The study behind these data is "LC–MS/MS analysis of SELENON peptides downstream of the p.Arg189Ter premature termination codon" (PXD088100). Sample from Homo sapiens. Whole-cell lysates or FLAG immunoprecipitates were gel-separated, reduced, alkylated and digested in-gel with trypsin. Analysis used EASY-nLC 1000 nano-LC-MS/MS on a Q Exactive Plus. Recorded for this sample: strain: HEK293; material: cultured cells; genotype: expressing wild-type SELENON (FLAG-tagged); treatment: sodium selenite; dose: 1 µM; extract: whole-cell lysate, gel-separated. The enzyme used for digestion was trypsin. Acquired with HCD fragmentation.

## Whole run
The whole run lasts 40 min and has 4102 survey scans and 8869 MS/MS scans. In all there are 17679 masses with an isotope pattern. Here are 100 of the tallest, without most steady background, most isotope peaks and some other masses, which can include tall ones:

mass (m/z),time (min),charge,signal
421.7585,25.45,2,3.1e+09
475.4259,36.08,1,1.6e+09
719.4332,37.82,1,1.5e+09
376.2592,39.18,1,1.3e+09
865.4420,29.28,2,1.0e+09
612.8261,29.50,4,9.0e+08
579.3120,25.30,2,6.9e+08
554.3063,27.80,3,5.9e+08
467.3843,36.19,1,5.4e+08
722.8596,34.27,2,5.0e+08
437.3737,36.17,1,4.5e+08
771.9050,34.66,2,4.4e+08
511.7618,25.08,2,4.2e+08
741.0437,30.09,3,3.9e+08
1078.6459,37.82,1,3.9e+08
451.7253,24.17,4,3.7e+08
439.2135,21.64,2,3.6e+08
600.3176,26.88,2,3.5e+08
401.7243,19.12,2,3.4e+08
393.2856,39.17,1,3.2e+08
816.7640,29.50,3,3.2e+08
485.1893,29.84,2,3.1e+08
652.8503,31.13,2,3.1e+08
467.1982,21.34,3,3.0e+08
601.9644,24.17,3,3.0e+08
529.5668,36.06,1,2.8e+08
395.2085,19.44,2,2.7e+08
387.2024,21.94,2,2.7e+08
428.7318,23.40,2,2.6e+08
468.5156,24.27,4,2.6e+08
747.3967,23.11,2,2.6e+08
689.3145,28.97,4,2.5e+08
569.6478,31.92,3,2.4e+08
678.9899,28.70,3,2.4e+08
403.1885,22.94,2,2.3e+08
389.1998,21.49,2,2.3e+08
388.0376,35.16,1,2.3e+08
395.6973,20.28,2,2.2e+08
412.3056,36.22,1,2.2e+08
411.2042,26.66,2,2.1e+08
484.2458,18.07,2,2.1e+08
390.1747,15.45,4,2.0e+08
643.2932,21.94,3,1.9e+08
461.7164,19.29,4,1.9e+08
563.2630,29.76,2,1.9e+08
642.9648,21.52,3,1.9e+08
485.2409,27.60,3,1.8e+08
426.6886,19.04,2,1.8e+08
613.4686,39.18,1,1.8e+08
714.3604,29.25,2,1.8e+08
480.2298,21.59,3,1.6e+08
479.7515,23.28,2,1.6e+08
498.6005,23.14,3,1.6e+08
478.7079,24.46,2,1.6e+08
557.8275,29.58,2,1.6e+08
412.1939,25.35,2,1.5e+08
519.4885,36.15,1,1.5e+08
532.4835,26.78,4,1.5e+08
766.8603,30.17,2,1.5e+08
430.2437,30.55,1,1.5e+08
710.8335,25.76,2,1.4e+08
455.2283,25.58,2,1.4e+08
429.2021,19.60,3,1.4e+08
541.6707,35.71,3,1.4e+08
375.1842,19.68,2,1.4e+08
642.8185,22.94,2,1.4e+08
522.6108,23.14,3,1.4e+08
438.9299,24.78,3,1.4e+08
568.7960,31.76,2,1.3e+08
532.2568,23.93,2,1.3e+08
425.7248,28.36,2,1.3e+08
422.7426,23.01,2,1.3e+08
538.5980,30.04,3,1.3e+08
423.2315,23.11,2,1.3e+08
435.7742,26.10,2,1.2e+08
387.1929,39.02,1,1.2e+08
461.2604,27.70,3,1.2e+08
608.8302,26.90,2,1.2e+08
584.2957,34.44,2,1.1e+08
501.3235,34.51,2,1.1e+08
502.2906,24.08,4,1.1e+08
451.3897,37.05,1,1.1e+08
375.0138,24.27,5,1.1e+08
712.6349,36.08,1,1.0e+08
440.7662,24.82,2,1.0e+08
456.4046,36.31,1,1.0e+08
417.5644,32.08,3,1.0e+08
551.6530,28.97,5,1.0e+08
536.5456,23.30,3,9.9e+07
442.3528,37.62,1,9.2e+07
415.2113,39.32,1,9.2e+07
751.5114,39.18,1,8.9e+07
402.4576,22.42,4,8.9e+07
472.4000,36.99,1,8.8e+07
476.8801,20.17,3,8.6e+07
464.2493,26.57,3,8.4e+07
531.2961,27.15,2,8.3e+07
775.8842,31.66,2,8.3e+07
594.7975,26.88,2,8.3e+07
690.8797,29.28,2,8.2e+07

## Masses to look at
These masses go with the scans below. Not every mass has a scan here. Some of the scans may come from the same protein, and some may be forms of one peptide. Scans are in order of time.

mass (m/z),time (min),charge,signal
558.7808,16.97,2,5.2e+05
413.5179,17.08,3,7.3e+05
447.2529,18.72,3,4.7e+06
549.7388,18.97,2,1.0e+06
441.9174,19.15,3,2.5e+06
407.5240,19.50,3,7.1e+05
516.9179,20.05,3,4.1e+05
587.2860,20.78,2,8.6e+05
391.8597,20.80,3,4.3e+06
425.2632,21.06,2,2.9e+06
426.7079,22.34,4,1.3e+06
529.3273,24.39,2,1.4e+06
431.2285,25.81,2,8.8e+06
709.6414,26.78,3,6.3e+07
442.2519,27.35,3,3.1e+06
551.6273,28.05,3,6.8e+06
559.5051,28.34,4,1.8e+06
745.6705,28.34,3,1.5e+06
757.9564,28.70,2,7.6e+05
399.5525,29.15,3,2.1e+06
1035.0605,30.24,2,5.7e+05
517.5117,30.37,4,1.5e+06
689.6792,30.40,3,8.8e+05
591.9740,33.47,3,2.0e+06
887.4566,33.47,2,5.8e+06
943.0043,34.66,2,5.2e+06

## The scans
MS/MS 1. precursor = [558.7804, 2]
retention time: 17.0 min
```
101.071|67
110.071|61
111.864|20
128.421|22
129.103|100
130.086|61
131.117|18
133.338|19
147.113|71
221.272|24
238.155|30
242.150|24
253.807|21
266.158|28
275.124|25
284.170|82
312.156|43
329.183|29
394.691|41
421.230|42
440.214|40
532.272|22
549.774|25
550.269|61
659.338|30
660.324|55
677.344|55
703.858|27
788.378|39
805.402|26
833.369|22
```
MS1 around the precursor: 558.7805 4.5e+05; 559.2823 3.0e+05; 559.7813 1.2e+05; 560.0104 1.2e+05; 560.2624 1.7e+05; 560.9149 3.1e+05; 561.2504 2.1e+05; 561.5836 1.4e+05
Explained peaks:
101.07,imm. Q
110.07,imm. H
129.10,y1-18
130.09,y1-17
147.11,y1
242.15,internal LQ
266.16,y2-18
275.12,internal HH
284.17,y2
312.16,b3
329.18,internal SLQ
394.69,y6-17^2+
421.23,y3
440.21,b4
532.27,y4-17
549.77,p-18^2+
550.27,p-17^2+
660.32,y5-17
677.34,y5
788.38,y6-17
805.40,y6
Candidate sequences: {"[Gln->pyro-Glu]-QSLQQQHHK": "99%"}

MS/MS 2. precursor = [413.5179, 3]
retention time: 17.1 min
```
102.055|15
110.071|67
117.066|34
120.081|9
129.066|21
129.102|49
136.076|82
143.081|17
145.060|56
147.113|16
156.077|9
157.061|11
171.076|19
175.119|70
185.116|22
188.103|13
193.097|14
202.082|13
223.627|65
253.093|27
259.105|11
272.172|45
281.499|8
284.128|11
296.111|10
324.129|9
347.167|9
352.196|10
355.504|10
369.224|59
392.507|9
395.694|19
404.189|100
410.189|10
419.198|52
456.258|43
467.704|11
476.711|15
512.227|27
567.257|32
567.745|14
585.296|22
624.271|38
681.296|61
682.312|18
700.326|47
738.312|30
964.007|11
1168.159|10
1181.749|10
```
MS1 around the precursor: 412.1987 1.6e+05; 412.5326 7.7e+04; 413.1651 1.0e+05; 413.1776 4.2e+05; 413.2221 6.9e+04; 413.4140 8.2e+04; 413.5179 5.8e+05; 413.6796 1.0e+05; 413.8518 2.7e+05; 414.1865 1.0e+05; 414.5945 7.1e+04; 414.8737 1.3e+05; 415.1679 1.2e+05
Explained peaks:
102.06,imm. E
110.07,imm. H
175.12,y1
185.12,y3^2+
188.10,a2
272.17,y2
324.13,internal ADH
352.20,y3-17
369.22,y3
410.19,y7-18^2+
419.20,y7^2+
456.26,y4
467.70,y8-18^2+
476.71,y8^2+
512.23,y9^2+
585.30,y5
682.31,y6-18
700.33,y6
Candidate sequences: {"NTADHDESPPR": "99%"}

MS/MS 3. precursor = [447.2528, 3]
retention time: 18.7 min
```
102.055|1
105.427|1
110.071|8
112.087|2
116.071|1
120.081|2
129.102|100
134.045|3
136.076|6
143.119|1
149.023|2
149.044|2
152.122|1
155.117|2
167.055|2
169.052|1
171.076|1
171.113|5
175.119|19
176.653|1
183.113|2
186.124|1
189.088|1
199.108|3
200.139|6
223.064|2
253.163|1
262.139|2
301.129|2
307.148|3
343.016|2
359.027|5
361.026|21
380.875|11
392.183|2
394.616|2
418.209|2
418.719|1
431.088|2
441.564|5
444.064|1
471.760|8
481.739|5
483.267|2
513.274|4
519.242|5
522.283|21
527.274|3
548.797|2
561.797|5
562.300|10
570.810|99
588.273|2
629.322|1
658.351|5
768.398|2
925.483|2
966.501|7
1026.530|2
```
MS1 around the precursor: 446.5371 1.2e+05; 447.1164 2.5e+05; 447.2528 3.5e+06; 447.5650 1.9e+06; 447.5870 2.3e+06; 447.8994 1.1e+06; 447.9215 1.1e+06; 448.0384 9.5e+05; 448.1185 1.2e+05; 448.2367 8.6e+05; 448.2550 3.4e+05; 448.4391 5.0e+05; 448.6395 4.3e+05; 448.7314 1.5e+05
Explained peaks:
112.09,imm. R-17
171.11,internal PT-28
175.12,y1
183.11,b2-17
199.11,internal PT
200.14,b2
380.88,y11^3+
471.76,y9^2+
483.27,internal PTGAR
513.27,y10-18^2+
522.28,y10^2+
562.30,y11-17^2+
570.81,y11^2+
658.35,y6
925.48,y9-17
1026.53,y10-17
Candidate sequences: {"AKPTGARPSALDR": "90%"}

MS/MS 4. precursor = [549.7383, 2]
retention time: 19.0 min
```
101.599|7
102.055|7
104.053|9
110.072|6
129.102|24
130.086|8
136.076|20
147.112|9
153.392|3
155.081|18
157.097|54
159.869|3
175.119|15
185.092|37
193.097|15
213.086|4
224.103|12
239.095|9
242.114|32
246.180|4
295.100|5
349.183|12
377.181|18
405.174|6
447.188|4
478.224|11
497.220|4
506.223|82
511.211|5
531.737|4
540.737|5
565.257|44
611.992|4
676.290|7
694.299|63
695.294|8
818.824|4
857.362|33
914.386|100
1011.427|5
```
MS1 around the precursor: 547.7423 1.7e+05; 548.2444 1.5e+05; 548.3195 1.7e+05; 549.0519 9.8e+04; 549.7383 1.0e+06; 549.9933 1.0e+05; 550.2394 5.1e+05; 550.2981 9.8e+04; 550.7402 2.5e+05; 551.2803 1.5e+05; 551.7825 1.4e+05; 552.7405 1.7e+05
Explained peaks:
102.06,imm. E
136.08,imm. Y
155.08,internal PG
157.10,a2
175.12,y1
185.09,b2
224.10,b3-18
242.11,b3
349.18,y3
377.18,a4
405.17,b4
447.19,internal PGYE
478.22,y4
497.22,y9-18^2+
506.22,y9^2+
540.74,p-18^2+
565.26,y5
676.29,y6-18
694.30,y6
857.36,y7
914.39,y8
Candidate sequences: {"SPGYESESSR": "99%"}

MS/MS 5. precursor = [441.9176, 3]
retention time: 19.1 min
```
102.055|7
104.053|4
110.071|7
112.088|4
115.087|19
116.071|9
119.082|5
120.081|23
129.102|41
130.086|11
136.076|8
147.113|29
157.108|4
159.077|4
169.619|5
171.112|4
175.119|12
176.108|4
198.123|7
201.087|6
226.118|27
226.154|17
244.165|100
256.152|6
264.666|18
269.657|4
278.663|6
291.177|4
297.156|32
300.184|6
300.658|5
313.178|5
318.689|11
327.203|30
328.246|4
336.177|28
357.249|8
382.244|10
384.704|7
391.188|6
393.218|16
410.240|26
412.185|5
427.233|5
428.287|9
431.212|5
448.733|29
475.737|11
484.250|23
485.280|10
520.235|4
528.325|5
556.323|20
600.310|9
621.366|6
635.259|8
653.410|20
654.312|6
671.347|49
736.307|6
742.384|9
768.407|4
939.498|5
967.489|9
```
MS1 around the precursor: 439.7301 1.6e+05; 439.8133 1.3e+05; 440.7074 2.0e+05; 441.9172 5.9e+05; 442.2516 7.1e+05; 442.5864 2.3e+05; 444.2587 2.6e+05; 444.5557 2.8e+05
Explained peaks:
102.06,imm. E
112.09,imm. R-17
129.10,y1-18
130.09,y1-17
147.11,y1
169.62,b3-18^2+
198.12,internal PQ-28
201.09,internal AE
226.12,internal PQ
226.15,y2-18
244.17,y2
269.66,b5-18^2+
278.66,b5^2+
297.16,internal PQA
318.69,y6-17^2+
327.20,y6^2+
328.25,a3
336.18,b6^2+
357.25,y3
384.70,b7^2+
410.24,internal PQAI
412.19,internal ADPQ
428.29,y4
448.73,b8^2+
475.74,b9-17^2+
484.25,b9^2+
485.28,b4
528.33,a5
556.32,b5
671.35,b6
768.41,b7
939.50,a9
967.49,b9
Candidate sequences: {"RKAEADPQAIPK": "99%"}

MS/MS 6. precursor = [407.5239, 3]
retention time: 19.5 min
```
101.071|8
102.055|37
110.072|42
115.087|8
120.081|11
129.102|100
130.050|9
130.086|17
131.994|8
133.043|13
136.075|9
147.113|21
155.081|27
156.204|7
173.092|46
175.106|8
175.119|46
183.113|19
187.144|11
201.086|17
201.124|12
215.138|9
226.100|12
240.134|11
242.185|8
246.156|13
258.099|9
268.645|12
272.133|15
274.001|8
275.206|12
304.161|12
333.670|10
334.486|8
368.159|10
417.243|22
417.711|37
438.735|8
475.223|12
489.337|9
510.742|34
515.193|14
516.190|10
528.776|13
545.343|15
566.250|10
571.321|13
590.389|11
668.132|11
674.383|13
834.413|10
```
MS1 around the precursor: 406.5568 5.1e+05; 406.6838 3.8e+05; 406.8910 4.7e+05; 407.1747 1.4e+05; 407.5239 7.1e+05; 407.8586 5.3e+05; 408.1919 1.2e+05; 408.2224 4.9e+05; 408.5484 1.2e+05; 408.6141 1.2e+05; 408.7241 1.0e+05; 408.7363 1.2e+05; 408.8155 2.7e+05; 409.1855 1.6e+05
Explained peaks:
102.06,imm. E
133.04,imm. C(cam)
173.09,a2
175.12,y1
201.09,b2
304.16,y2
417.24,y3
417.71,y6^2+
475.22,y7^2+
510.74,y8^2+
545.34,y4
674.38,y5
834.41,y6
Candidate sequences: {"AEADC[Carbamidomethyl]EKLER": "99%"}

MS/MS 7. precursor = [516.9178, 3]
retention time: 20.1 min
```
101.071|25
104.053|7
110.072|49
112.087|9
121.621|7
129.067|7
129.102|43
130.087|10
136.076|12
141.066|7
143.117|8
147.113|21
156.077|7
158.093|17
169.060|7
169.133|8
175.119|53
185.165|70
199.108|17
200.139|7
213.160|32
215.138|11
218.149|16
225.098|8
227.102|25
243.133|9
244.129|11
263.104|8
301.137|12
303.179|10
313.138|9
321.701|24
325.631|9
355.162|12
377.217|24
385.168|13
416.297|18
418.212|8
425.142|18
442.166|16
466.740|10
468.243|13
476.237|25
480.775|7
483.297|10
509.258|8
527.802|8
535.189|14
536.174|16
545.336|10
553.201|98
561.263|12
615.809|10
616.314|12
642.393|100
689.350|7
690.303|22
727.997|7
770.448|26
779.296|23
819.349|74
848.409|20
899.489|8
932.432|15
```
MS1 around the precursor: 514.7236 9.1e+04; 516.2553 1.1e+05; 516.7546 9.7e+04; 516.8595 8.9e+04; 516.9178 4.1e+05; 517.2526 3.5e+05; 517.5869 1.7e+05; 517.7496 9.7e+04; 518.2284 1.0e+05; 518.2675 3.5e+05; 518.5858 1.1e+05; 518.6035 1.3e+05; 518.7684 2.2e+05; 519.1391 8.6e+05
Explained peaks:
101.07,imm. Q
110.07,imm. H
112.09,imm. R-17
158.09,y1-17
175.12,y1
199.11,internal PE-28
200.14,y3-17^2+
215.14,internal EL-28
225.10,a2
227.10,internal PE
243.13,internal EL
321.70,y5^2+
325.63,b6^2+
355.16,internal QPE
377.22,y6-17^2+
416.30,y3
425.14,b4
468.24,internal QPEL
535.19,b5-18
536.17,b5-17
545.34,y4
553.20,b5
642.39,y5
770.45,y6
779.30,b7
899.49,y7
Candidate sequences: {"HN[Deamidated]GDQPEQPELKR": "98%"}

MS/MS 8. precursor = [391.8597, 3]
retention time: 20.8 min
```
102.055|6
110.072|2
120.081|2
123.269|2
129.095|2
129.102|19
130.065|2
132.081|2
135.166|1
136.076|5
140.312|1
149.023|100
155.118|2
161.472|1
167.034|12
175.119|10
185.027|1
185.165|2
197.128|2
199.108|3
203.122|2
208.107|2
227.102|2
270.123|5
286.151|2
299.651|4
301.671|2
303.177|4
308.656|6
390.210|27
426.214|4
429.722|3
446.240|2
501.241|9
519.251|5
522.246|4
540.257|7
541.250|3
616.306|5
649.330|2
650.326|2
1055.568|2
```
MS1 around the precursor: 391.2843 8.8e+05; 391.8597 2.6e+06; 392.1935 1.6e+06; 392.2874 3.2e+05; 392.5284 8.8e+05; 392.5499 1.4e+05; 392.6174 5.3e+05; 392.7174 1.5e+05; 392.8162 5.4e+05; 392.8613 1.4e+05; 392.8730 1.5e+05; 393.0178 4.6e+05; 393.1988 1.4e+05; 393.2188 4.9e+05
Explained peaks:
102.06,a1
175.12,y1
286.15,y2-17
299.65,y5-18^2+
303.18,y2
308.66,y5^2+
390.21,y3
426.21,b3-18
429.72,y7^2+
501.24,y4-18
519.25,y4
540.26,b4-18
616.31,y5
Candidate sequences: {"EWKNPESQR": "99%"}

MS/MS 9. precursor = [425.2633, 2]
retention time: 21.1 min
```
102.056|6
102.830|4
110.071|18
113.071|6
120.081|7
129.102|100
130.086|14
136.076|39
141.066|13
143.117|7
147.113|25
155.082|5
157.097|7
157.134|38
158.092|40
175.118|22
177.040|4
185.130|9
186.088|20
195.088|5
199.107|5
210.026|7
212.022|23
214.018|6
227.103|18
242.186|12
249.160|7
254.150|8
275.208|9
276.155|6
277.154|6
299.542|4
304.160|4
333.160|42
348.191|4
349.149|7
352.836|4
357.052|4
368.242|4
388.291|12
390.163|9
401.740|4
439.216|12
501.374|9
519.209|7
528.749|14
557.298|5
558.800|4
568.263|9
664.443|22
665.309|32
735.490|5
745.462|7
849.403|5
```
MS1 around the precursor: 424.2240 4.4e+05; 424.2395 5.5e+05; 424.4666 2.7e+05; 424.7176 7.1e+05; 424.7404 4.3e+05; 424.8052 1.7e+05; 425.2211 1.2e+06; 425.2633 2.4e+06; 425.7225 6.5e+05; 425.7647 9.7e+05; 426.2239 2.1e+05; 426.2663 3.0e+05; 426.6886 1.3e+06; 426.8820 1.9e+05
Explained peaks:
129.10,y1-18
130.09,y1-17
136.08,imm. Y
147.11,y1
158.09,a2
186.09,b2
275.21,y2
348.19,internal AYI
349.15,b3
368.24,y6^2+
388.29,y3
501.37,y4
557.30,b5-18
664.44,y5
735.49,y6
Candidate sequences: {"NAYILKK": "99%"}

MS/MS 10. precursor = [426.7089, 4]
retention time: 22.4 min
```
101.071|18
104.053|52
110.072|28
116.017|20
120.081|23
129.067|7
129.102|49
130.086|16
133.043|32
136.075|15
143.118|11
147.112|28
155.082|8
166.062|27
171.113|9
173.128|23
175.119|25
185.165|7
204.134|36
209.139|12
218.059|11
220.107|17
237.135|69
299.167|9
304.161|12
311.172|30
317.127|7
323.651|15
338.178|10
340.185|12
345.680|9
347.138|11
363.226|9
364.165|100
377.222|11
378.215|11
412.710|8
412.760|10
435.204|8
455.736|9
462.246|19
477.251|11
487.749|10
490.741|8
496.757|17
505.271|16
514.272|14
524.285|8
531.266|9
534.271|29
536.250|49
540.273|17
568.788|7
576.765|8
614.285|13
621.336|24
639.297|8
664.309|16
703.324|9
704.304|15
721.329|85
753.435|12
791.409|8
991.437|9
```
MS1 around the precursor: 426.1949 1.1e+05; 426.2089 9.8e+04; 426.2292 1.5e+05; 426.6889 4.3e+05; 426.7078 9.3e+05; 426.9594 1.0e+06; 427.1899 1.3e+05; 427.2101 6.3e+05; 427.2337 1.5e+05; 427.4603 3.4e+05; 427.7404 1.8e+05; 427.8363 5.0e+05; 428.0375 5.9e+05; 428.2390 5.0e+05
Explained peaks:
101.07,imm. Q
110.07,imm. H
120.08,imm. F
129.10,y1-18
130.09,y1-17
133.04,imm. C(cam)
147.11,y1
204.13,y2
209.14,a2
237.14,b2
338.18,b3
340.19,b6^2+
347.14,y3-17
364.17,y3
462.25,b8^2+
477.25,y4
496.76,b9-18^2+
534.27,y5
614.29,b11^2+
Candidate sequences: {"VHTGQRPFSC[Carbamidomethyl]GIC[Carbamidomethyl]GK": "99%"}
Likely also present: MGQTMER (2+), giving y1 175.12, y2 304.16, b3 317.13, y3 435.20, y4 536.25, y5 664.31, y6 721.33

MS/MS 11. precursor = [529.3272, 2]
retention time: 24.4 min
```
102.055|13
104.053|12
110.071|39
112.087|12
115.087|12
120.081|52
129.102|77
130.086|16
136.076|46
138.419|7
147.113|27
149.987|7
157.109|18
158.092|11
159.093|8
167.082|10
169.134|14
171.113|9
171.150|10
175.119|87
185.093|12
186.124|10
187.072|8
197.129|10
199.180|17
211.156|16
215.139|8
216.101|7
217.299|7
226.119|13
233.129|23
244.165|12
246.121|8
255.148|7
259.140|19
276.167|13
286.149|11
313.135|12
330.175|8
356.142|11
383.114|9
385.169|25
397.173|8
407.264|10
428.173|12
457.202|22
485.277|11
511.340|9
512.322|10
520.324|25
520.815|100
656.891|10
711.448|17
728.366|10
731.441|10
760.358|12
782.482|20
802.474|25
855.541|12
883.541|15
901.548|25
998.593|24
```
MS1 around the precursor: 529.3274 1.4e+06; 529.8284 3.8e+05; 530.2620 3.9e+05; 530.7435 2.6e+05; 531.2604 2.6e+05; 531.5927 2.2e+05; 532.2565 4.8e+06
Explained peaks:
112.09,imm. R-17
157.11,y1-18
158.09,y1-17
175.12,y1
259.14,y2-17
276.17,y2
330.18,y3-17
511.34,b5
520.32,p-18^2+
520.82,p-17^2+
711.45,b7
731.44,y7
782.48,b8
802.47,y8
855.54,a9
883.54,b9
901.55,y9
Candidate sequences: {"RVAAISLATR": "99%"}

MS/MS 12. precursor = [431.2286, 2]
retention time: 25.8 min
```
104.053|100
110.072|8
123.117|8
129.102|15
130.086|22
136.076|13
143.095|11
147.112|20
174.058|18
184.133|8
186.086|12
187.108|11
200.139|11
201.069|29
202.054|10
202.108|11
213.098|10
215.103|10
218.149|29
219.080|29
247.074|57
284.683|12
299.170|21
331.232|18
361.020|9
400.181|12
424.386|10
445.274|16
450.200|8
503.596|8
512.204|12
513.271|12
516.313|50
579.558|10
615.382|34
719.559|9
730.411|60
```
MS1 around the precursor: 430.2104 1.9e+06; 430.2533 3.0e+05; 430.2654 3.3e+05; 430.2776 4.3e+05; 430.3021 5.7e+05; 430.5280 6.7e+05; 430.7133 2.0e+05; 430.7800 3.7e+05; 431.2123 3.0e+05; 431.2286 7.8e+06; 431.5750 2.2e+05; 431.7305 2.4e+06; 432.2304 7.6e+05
Explained peaks:
104.05,imm. M
129.10,y1-18
130.09,y1-17
147.11,y1
186.09,internal AN
187.11,internal DV-28
200.14,y2-18
215.10,internal DV
218.15,y2
219.08,a2
247.07,b2
299.17,internal ANL
331.23,y3
400.18,internal DVAN
445.27,y4
516.31,y5
615.38,y6
730.41,y7
Candidate sequences: {"MDVANLAK": "99%"}

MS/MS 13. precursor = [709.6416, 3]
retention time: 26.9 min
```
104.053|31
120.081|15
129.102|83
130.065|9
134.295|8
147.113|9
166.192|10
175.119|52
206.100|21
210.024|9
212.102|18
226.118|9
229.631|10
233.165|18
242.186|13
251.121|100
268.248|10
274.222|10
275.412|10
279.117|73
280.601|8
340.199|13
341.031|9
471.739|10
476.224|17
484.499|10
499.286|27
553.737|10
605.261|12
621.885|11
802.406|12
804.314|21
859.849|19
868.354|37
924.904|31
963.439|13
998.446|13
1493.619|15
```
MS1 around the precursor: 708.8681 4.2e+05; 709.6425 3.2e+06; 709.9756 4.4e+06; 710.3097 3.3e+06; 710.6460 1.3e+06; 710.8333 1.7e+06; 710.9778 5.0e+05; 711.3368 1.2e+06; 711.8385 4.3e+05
Explained peaks: none
Candidate sequences: none found

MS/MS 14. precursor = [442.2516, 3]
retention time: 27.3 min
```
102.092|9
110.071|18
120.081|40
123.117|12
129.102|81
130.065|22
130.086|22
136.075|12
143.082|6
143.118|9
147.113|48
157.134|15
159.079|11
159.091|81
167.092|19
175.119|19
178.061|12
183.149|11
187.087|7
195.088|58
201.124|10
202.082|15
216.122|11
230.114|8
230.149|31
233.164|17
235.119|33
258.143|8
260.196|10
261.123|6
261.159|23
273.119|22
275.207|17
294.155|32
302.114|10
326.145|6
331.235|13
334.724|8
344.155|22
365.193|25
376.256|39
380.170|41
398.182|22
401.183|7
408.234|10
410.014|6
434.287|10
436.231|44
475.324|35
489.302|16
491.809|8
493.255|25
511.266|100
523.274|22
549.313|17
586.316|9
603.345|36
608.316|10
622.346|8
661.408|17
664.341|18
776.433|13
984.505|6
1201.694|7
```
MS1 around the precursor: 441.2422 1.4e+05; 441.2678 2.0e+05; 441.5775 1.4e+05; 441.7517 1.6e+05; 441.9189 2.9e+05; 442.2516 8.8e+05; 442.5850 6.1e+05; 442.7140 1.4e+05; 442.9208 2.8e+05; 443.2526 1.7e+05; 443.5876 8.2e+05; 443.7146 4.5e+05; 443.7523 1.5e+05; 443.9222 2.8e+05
Explained peaks:
110.07,imm. H
129.10,y1-18
130.09,y1-17
147.11,y1
159.09,imm. W
167.09,a2
195.09,b2
275.21,y2
294.16,b3
365.19,b4
376.26,y3
401.18,internal DWV
408.23,a5
436.23,b5
475.32,y4
549.31,b6
661.41,y5
664.34,b7
776.43,y6
Candidate sequences: {"GHVAALDWVTKK": "99%"}

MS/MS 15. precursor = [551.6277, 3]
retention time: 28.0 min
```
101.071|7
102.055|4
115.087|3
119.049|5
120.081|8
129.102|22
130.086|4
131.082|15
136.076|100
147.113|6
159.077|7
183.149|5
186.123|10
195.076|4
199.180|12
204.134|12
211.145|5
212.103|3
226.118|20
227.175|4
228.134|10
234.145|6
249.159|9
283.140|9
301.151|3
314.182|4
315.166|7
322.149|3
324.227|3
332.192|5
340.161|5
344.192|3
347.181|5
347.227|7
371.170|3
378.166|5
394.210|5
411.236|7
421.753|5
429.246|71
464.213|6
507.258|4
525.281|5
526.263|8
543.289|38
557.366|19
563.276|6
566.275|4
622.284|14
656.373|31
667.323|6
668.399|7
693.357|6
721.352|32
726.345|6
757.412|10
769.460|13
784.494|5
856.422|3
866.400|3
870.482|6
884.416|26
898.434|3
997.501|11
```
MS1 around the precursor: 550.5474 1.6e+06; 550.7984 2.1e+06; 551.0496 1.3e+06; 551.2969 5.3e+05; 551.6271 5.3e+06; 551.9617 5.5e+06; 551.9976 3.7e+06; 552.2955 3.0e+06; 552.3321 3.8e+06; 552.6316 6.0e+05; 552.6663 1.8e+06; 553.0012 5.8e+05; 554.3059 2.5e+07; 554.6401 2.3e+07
Explained peaks:
101.07,imm. Q
129.10,y1-18
130.09,y1-17
131.08,a2
136.08,imm. Y
147.11,y1
159.08,b2
186.12,y2-18
199.18,internal LI-28
204.13,y2
212.10,internal NP
226.12,internal PQ
227.18,internal LI
228.13,internal IN
283.14,internal PQG
314.18,y3-18
315.17,y3-17
332.19,y3
340.16,internal NPQ
344.19,b4
378.17,internal YDV
411.24,y4-18
429.25,y4
464.21,internal GKYD
507.26,b5
526.26,y5-17
543.29,y5
622.28,b6
656.37,y6
693.36,a7
721.35,b7
769.46,y7
856.42,a8
866.40,b8-18
884.42,b8
997.50,b9
Candidate sequences: {"SAGKYDVYLINPQGK": "99%"}
Likely also present: KKELEEIVQPIISK (3+), giving y2 234.15, y3 347.23, y5 557.37, b6 757.41, y7 784.49

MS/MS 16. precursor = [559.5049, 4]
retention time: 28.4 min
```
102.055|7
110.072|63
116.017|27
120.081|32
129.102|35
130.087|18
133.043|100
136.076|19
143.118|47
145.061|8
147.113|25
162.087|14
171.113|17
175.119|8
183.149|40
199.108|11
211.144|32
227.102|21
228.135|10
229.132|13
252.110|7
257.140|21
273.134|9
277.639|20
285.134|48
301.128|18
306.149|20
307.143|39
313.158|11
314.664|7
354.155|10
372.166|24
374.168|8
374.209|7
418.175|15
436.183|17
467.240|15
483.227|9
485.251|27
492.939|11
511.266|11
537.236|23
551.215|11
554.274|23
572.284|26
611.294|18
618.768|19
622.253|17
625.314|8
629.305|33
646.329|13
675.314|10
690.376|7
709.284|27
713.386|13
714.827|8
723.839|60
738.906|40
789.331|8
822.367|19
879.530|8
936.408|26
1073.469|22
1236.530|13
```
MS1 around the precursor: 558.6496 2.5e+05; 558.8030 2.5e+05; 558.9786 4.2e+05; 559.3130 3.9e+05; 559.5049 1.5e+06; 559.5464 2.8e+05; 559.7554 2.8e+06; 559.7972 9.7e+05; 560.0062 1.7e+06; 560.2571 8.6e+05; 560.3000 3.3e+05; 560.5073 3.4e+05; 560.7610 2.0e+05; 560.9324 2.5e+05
Explained peaks:
102.06,imm. E
110.07,imm. H
120.08,imm. F
129.10,y1-18
130.09,y1-17
133.04,imm. C(cam)
136.08,imm. Y
145.06,internal SG
147.11,y1
183.15,internal PL-28
211.14,internal PL
228.14,internal NL
252.11,internal HN
257.14,a2
273.13,internal YH-28
277.64,b5-18^2+
285.13,b2
301.13,internal YH
306.15,b6-18^2+
307.14,y2
354.16,b3-18
372.17,b3
374.21,internal PLY
418.18,y3-18
436.18,y3
467.24,b4-18
485.25,b4
511.27,internal PLYH
537.24,y9^2+
551.22,y4
554.27,b5-18
572.28,b5
611.29,b6-18
618.77,y10^2+
622.25,y5
625.31,internal PLYHN
629.31,b6
675.31,y11^2+
709.28,y6
714.83,y12-18^2+
723.84,y12^2+
789.33,b7
822.37,y7
936.41,y8
1073.47,y9
1236.53,y10
Candidate sequences: {"HFSISGC[Carbamidomethyl]PLYHNLSADEC[Carbamidomethyl]K": "99%"}

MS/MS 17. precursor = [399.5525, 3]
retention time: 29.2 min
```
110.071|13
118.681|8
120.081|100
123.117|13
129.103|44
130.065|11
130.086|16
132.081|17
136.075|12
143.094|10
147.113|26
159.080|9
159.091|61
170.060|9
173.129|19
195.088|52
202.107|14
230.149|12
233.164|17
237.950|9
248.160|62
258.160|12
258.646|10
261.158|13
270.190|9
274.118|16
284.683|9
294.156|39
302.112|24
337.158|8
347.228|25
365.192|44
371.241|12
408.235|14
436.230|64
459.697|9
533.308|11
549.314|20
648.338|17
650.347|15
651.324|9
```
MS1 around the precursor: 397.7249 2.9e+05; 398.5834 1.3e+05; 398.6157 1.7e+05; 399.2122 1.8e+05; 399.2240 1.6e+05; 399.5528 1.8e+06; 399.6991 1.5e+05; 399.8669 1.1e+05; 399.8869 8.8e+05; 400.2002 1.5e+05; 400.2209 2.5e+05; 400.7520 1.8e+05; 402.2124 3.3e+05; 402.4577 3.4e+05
Compared with scan 14, the neutral mass is about 128.10 Da lighter. Shared peaks include scan 14's b2, b3, b4, b5, b6 and y1. Moved by the same mass: that scan's y3 to 248.16 (y2 here), y4 to 347.23 (y3 here), y5 to 533.31 (y4 here), y6 to 648.34 (y5 here).
Explained peaks:
110.07,imm. H
129.10,y1-18
130.09,y1-17
147.11,y1
159.09,imm. W
195.09,b2
230.15,y2-18
248.16,y2
258.65,y4-17^2+
274.12,internal DW-28
294.16,b3
302.11,internal DW
347.23,y3
365.19,b4
408.24,a5
436.23,b5
533.31,y4
549.31,b6
648.34,y5
Candidate sequences: {"GHVAALDWVTK": "99%"}

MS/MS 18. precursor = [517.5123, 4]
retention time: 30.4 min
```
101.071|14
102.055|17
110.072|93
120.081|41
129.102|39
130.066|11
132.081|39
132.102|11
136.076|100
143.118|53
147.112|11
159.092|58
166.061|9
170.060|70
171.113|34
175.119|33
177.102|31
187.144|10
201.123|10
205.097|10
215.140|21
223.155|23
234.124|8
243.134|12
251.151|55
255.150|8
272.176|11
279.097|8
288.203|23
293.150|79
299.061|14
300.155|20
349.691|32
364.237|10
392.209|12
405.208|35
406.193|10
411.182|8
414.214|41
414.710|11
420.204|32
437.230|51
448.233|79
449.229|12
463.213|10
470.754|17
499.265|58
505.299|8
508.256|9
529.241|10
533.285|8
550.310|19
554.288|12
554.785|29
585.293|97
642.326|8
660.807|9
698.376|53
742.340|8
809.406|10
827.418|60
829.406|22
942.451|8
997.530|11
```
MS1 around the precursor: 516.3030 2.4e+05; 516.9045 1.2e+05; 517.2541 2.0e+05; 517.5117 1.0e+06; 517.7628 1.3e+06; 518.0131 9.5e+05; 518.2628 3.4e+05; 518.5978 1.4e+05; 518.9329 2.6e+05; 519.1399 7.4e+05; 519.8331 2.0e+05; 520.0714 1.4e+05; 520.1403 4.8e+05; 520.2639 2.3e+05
Explained peaks:
101.07,imm. Q
102.06,imm. E
110.07,imm. H
136.08,imm. Y
143.12,internal GI-28
159.09,imm. W
171.11,internal GI
175.12,y1
215.14,internal IE-28
223.16,internal LH-28
243.13,internal IE
251.15,internal LH
272.18,a2
279.10,internal YD
288.20,y2
293.15,y4^2+
300.16,internal GIE
349.69,y5^2+
364.24,internal LHI
405.21,y6-18^2+
411.18,internal LHC[Carbamidomethyl]
414.21,y6^2+
414.71,b6^2+
437.23,b3
448.23,y3
463.21,b7-17^2+
470.75,y7^2+
499.27,y8^2+
529.24,internal HIYD
550.31,b4
554.29,y9-18^2+
554.79,y9-17^2+
585.29,y4
698.38,y5
809.41,y6-18
827.42,y6
942.45,b7
997.53,y8
Candidate sequences: {"WLHIYDNQGIELHC[Carbamidomethyl]IR": "99%"}

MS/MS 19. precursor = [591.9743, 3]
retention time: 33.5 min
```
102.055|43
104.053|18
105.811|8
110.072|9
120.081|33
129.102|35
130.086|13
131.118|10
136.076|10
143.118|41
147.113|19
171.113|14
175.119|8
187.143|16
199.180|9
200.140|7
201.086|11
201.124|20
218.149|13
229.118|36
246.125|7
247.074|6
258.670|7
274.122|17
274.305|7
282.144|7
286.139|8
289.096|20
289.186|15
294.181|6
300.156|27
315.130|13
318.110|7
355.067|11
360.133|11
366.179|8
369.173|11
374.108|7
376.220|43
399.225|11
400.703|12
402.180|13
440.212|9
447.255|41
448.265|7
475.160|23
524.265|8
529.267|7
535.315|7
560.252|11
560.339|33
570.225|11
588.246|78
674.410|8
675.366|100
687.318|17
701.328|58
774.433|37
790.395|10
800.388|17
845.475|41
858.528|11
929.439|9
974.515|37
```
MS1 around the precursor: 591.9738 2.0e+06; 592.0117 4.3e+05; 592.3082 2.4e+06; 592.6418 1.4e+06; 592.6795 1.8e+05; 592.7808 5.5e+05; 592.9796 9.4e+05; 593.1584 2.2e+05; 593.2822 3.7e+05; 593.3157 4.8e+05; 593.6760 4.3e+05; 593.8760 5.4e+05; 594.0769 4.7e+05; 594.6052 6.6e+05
Explained peaks:
102.06,imm. E
129.10,y1-18
130.09,y1-17
143.12,internal AV-28
147.11,y1
171.11,internal AV
200.14,y2-18
201.09,internal EA
201.12,y2-17
218.15,y2
229.12,internal DI
246.13,a2
274.12,b2
286.14,internal AVD
289.10,internal C[Carbamidomethyl]Q
289.19,y3
300.16,internal ADI
315.13,internal QAD
360.13,internal C[Carbamidomethyl]QA
376.22,y4
399.23,internal ADIV
402.18,b3
447.26,y5
475.16,internal C[Carbamidomethyl]QAD
560.25,a5
560.34,y6
588.25,b5
675.37,y7
701.33,b6
774.43,y8
800.39,b7
845.48,y9
929.44,b8
974.52,y10
Candidate sequences: {"IC[Carbamidomethyl]QADIVEAVDIASAAK": "99%"}

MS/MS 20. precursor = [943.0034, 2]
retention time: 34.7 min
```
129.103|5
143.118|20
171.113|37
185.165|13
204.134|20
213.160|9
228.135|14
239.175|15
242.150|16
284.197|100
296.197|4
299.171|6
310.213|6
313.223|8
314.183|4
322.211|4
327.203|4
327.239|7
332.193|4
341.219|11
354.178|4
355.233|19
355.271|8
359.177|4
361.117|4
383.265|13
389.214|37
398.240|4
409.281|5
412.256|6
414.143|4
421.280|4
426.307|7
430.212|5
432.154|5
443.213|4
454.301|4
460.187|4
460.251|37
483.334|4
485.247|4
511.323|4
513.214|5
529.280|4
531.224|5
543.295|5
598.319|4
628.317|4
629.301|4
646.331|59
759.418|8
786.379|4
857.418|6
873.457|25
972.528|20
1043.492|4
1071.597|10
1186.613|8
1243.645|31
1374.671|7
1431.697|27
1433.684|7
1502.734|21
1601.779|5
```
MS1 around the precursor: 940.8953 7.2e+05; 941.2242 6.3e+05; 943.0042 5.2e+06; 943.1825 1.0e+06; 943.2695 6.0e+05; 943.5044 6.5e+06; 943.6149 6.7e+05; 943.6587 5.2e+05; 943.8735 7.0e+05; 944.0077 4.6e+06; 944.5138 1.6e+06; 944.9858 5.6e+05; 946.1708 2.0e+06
Explained peaks:
129.10,y1-18
143.12,a2
171.11,b2
185.17,internal LV-28
204.13,y2
213.16,internal LV
228.14,internal NI
284.20,b3
314.18,y3-18
327.20,internal VNI
332.19,y3
341.22,internal LVAG
355.27,a4
359.18,internal VAGM
361.12,internal GMGD
383.27,b4
389.21,y4
426.31,a5
454.30,b5
460.25,y5
485.25,internal NIWA
511.32,b6
629.30,y6-17
646.33,y6
759.42,y7
873.46,y8
972.53,y9
1071.60,y10
1186.61,y11
1243.65,y12
1374.67,y13
1431.70,y14
1502.73,y15
Candidate sequences: {"GLLVAGMGDVVNIWAGQGK": "99%"}

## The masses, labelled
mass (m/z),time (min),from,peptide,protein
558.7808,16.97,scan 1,[Gln->pyro-Glu]-QSLQQQHHK,WDR46
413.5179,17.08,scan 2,NTADHDESPPR,KAT7
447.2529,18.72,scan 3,AKPTGARPSALDR,WDR46
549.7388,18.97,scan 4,SPGYESESSR,ZNF768
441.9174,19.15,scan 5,RKAEADPQAIPK,MECP2
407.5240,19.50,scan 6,AEADC[Carbamidomethyl]EKLER,RACGAP1
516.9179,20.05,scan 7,HN[Deamidated]GDQPEQPELKR,FOXK2
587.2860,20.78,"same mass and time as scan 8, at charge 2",EWKNPESQR,WDR46
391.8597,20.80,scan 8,EWKNPESQR,WDR46
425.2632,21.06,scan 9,NAYILKK,WDR46
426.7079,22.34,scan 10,VHTGQRPFSC[Carbamidomethyl]GIC[Carbamidomethyl]GK,ZNF768
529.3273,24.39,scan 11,RVAAISLATR,DHX33
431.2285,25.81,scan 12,MDVANLAK,RACGAP1
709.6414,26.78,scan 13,unknown,-
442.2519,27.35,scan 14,GHVAALDWVTKK,WDR46
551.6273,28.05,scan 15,SAGKYDVYLINPQGK,MECP2
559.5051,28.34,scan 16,HFSISGC[Carbamidomethyl]PLYHNLSADEC[Carbamidomethyl]K,KAT7
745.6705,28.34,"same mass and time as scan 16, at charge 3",HFSISGC[Carbamidomethyl]PLYHNLSADEC[Carbamidomethyl]K,KAT7
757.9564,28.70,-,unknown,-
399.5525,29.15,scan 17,GHVAALDWVTK,WDR46
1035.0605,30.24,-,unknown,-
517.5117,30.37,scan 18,WLHIYDNQGIELHC[Carbamidomethyl]IR,WDR46
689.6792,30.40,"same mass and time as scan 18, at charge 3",WLHIYDNQGIELHC[Carbamidomethyl]IR,WDR46
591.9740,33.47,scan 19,IC[Carbamidomethyl]QADIVEAVDIASAAK,WDR46
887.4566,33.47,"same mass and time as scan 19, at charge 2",IC[Carbamidomethyl]QADIVEAVDIASAAK,WDR46
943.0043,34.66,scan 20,GLLVAGMGDVVNIWAGQGK,WDR46

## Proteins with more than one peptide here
- Scans 1, 3, 8, 9, 14, 17, 18, 19 and 20: 9 peptides of WD repeat-containing protein 46 (WDR46, O15213). These scans cover residues 60-66, 81-89, 171-187, 217-228, 258-273, 413-431, 583-591 and 595-607 of its 610 residues.
- Scans 2 and 16: 2 peptides of Histone acetyltransferase KAT7 (KAT7, O95251). These scans cover residues 117-127 and 203-221 of its 611 residues.
- Scans 4 and 10: 2 peptides of Zinc finger protein 768 (ZNF768, Q9H5H4). These scans cover residues 139-148 and 394-408 of its 540 residues.
- Scans 5 and 15: 2 peptides of Methyl-CpG-binding protein 2 (MECP2, P51608). These scans cover residues 116-130 and 255-266 of its 486 residues.
- Scans 6 and 12: 2 peptides of Rac GTPase-activating protein 1 (RACGAP1, Q9H0H5). These scans cover residues 89-98 and 491-498 of its 632 residues.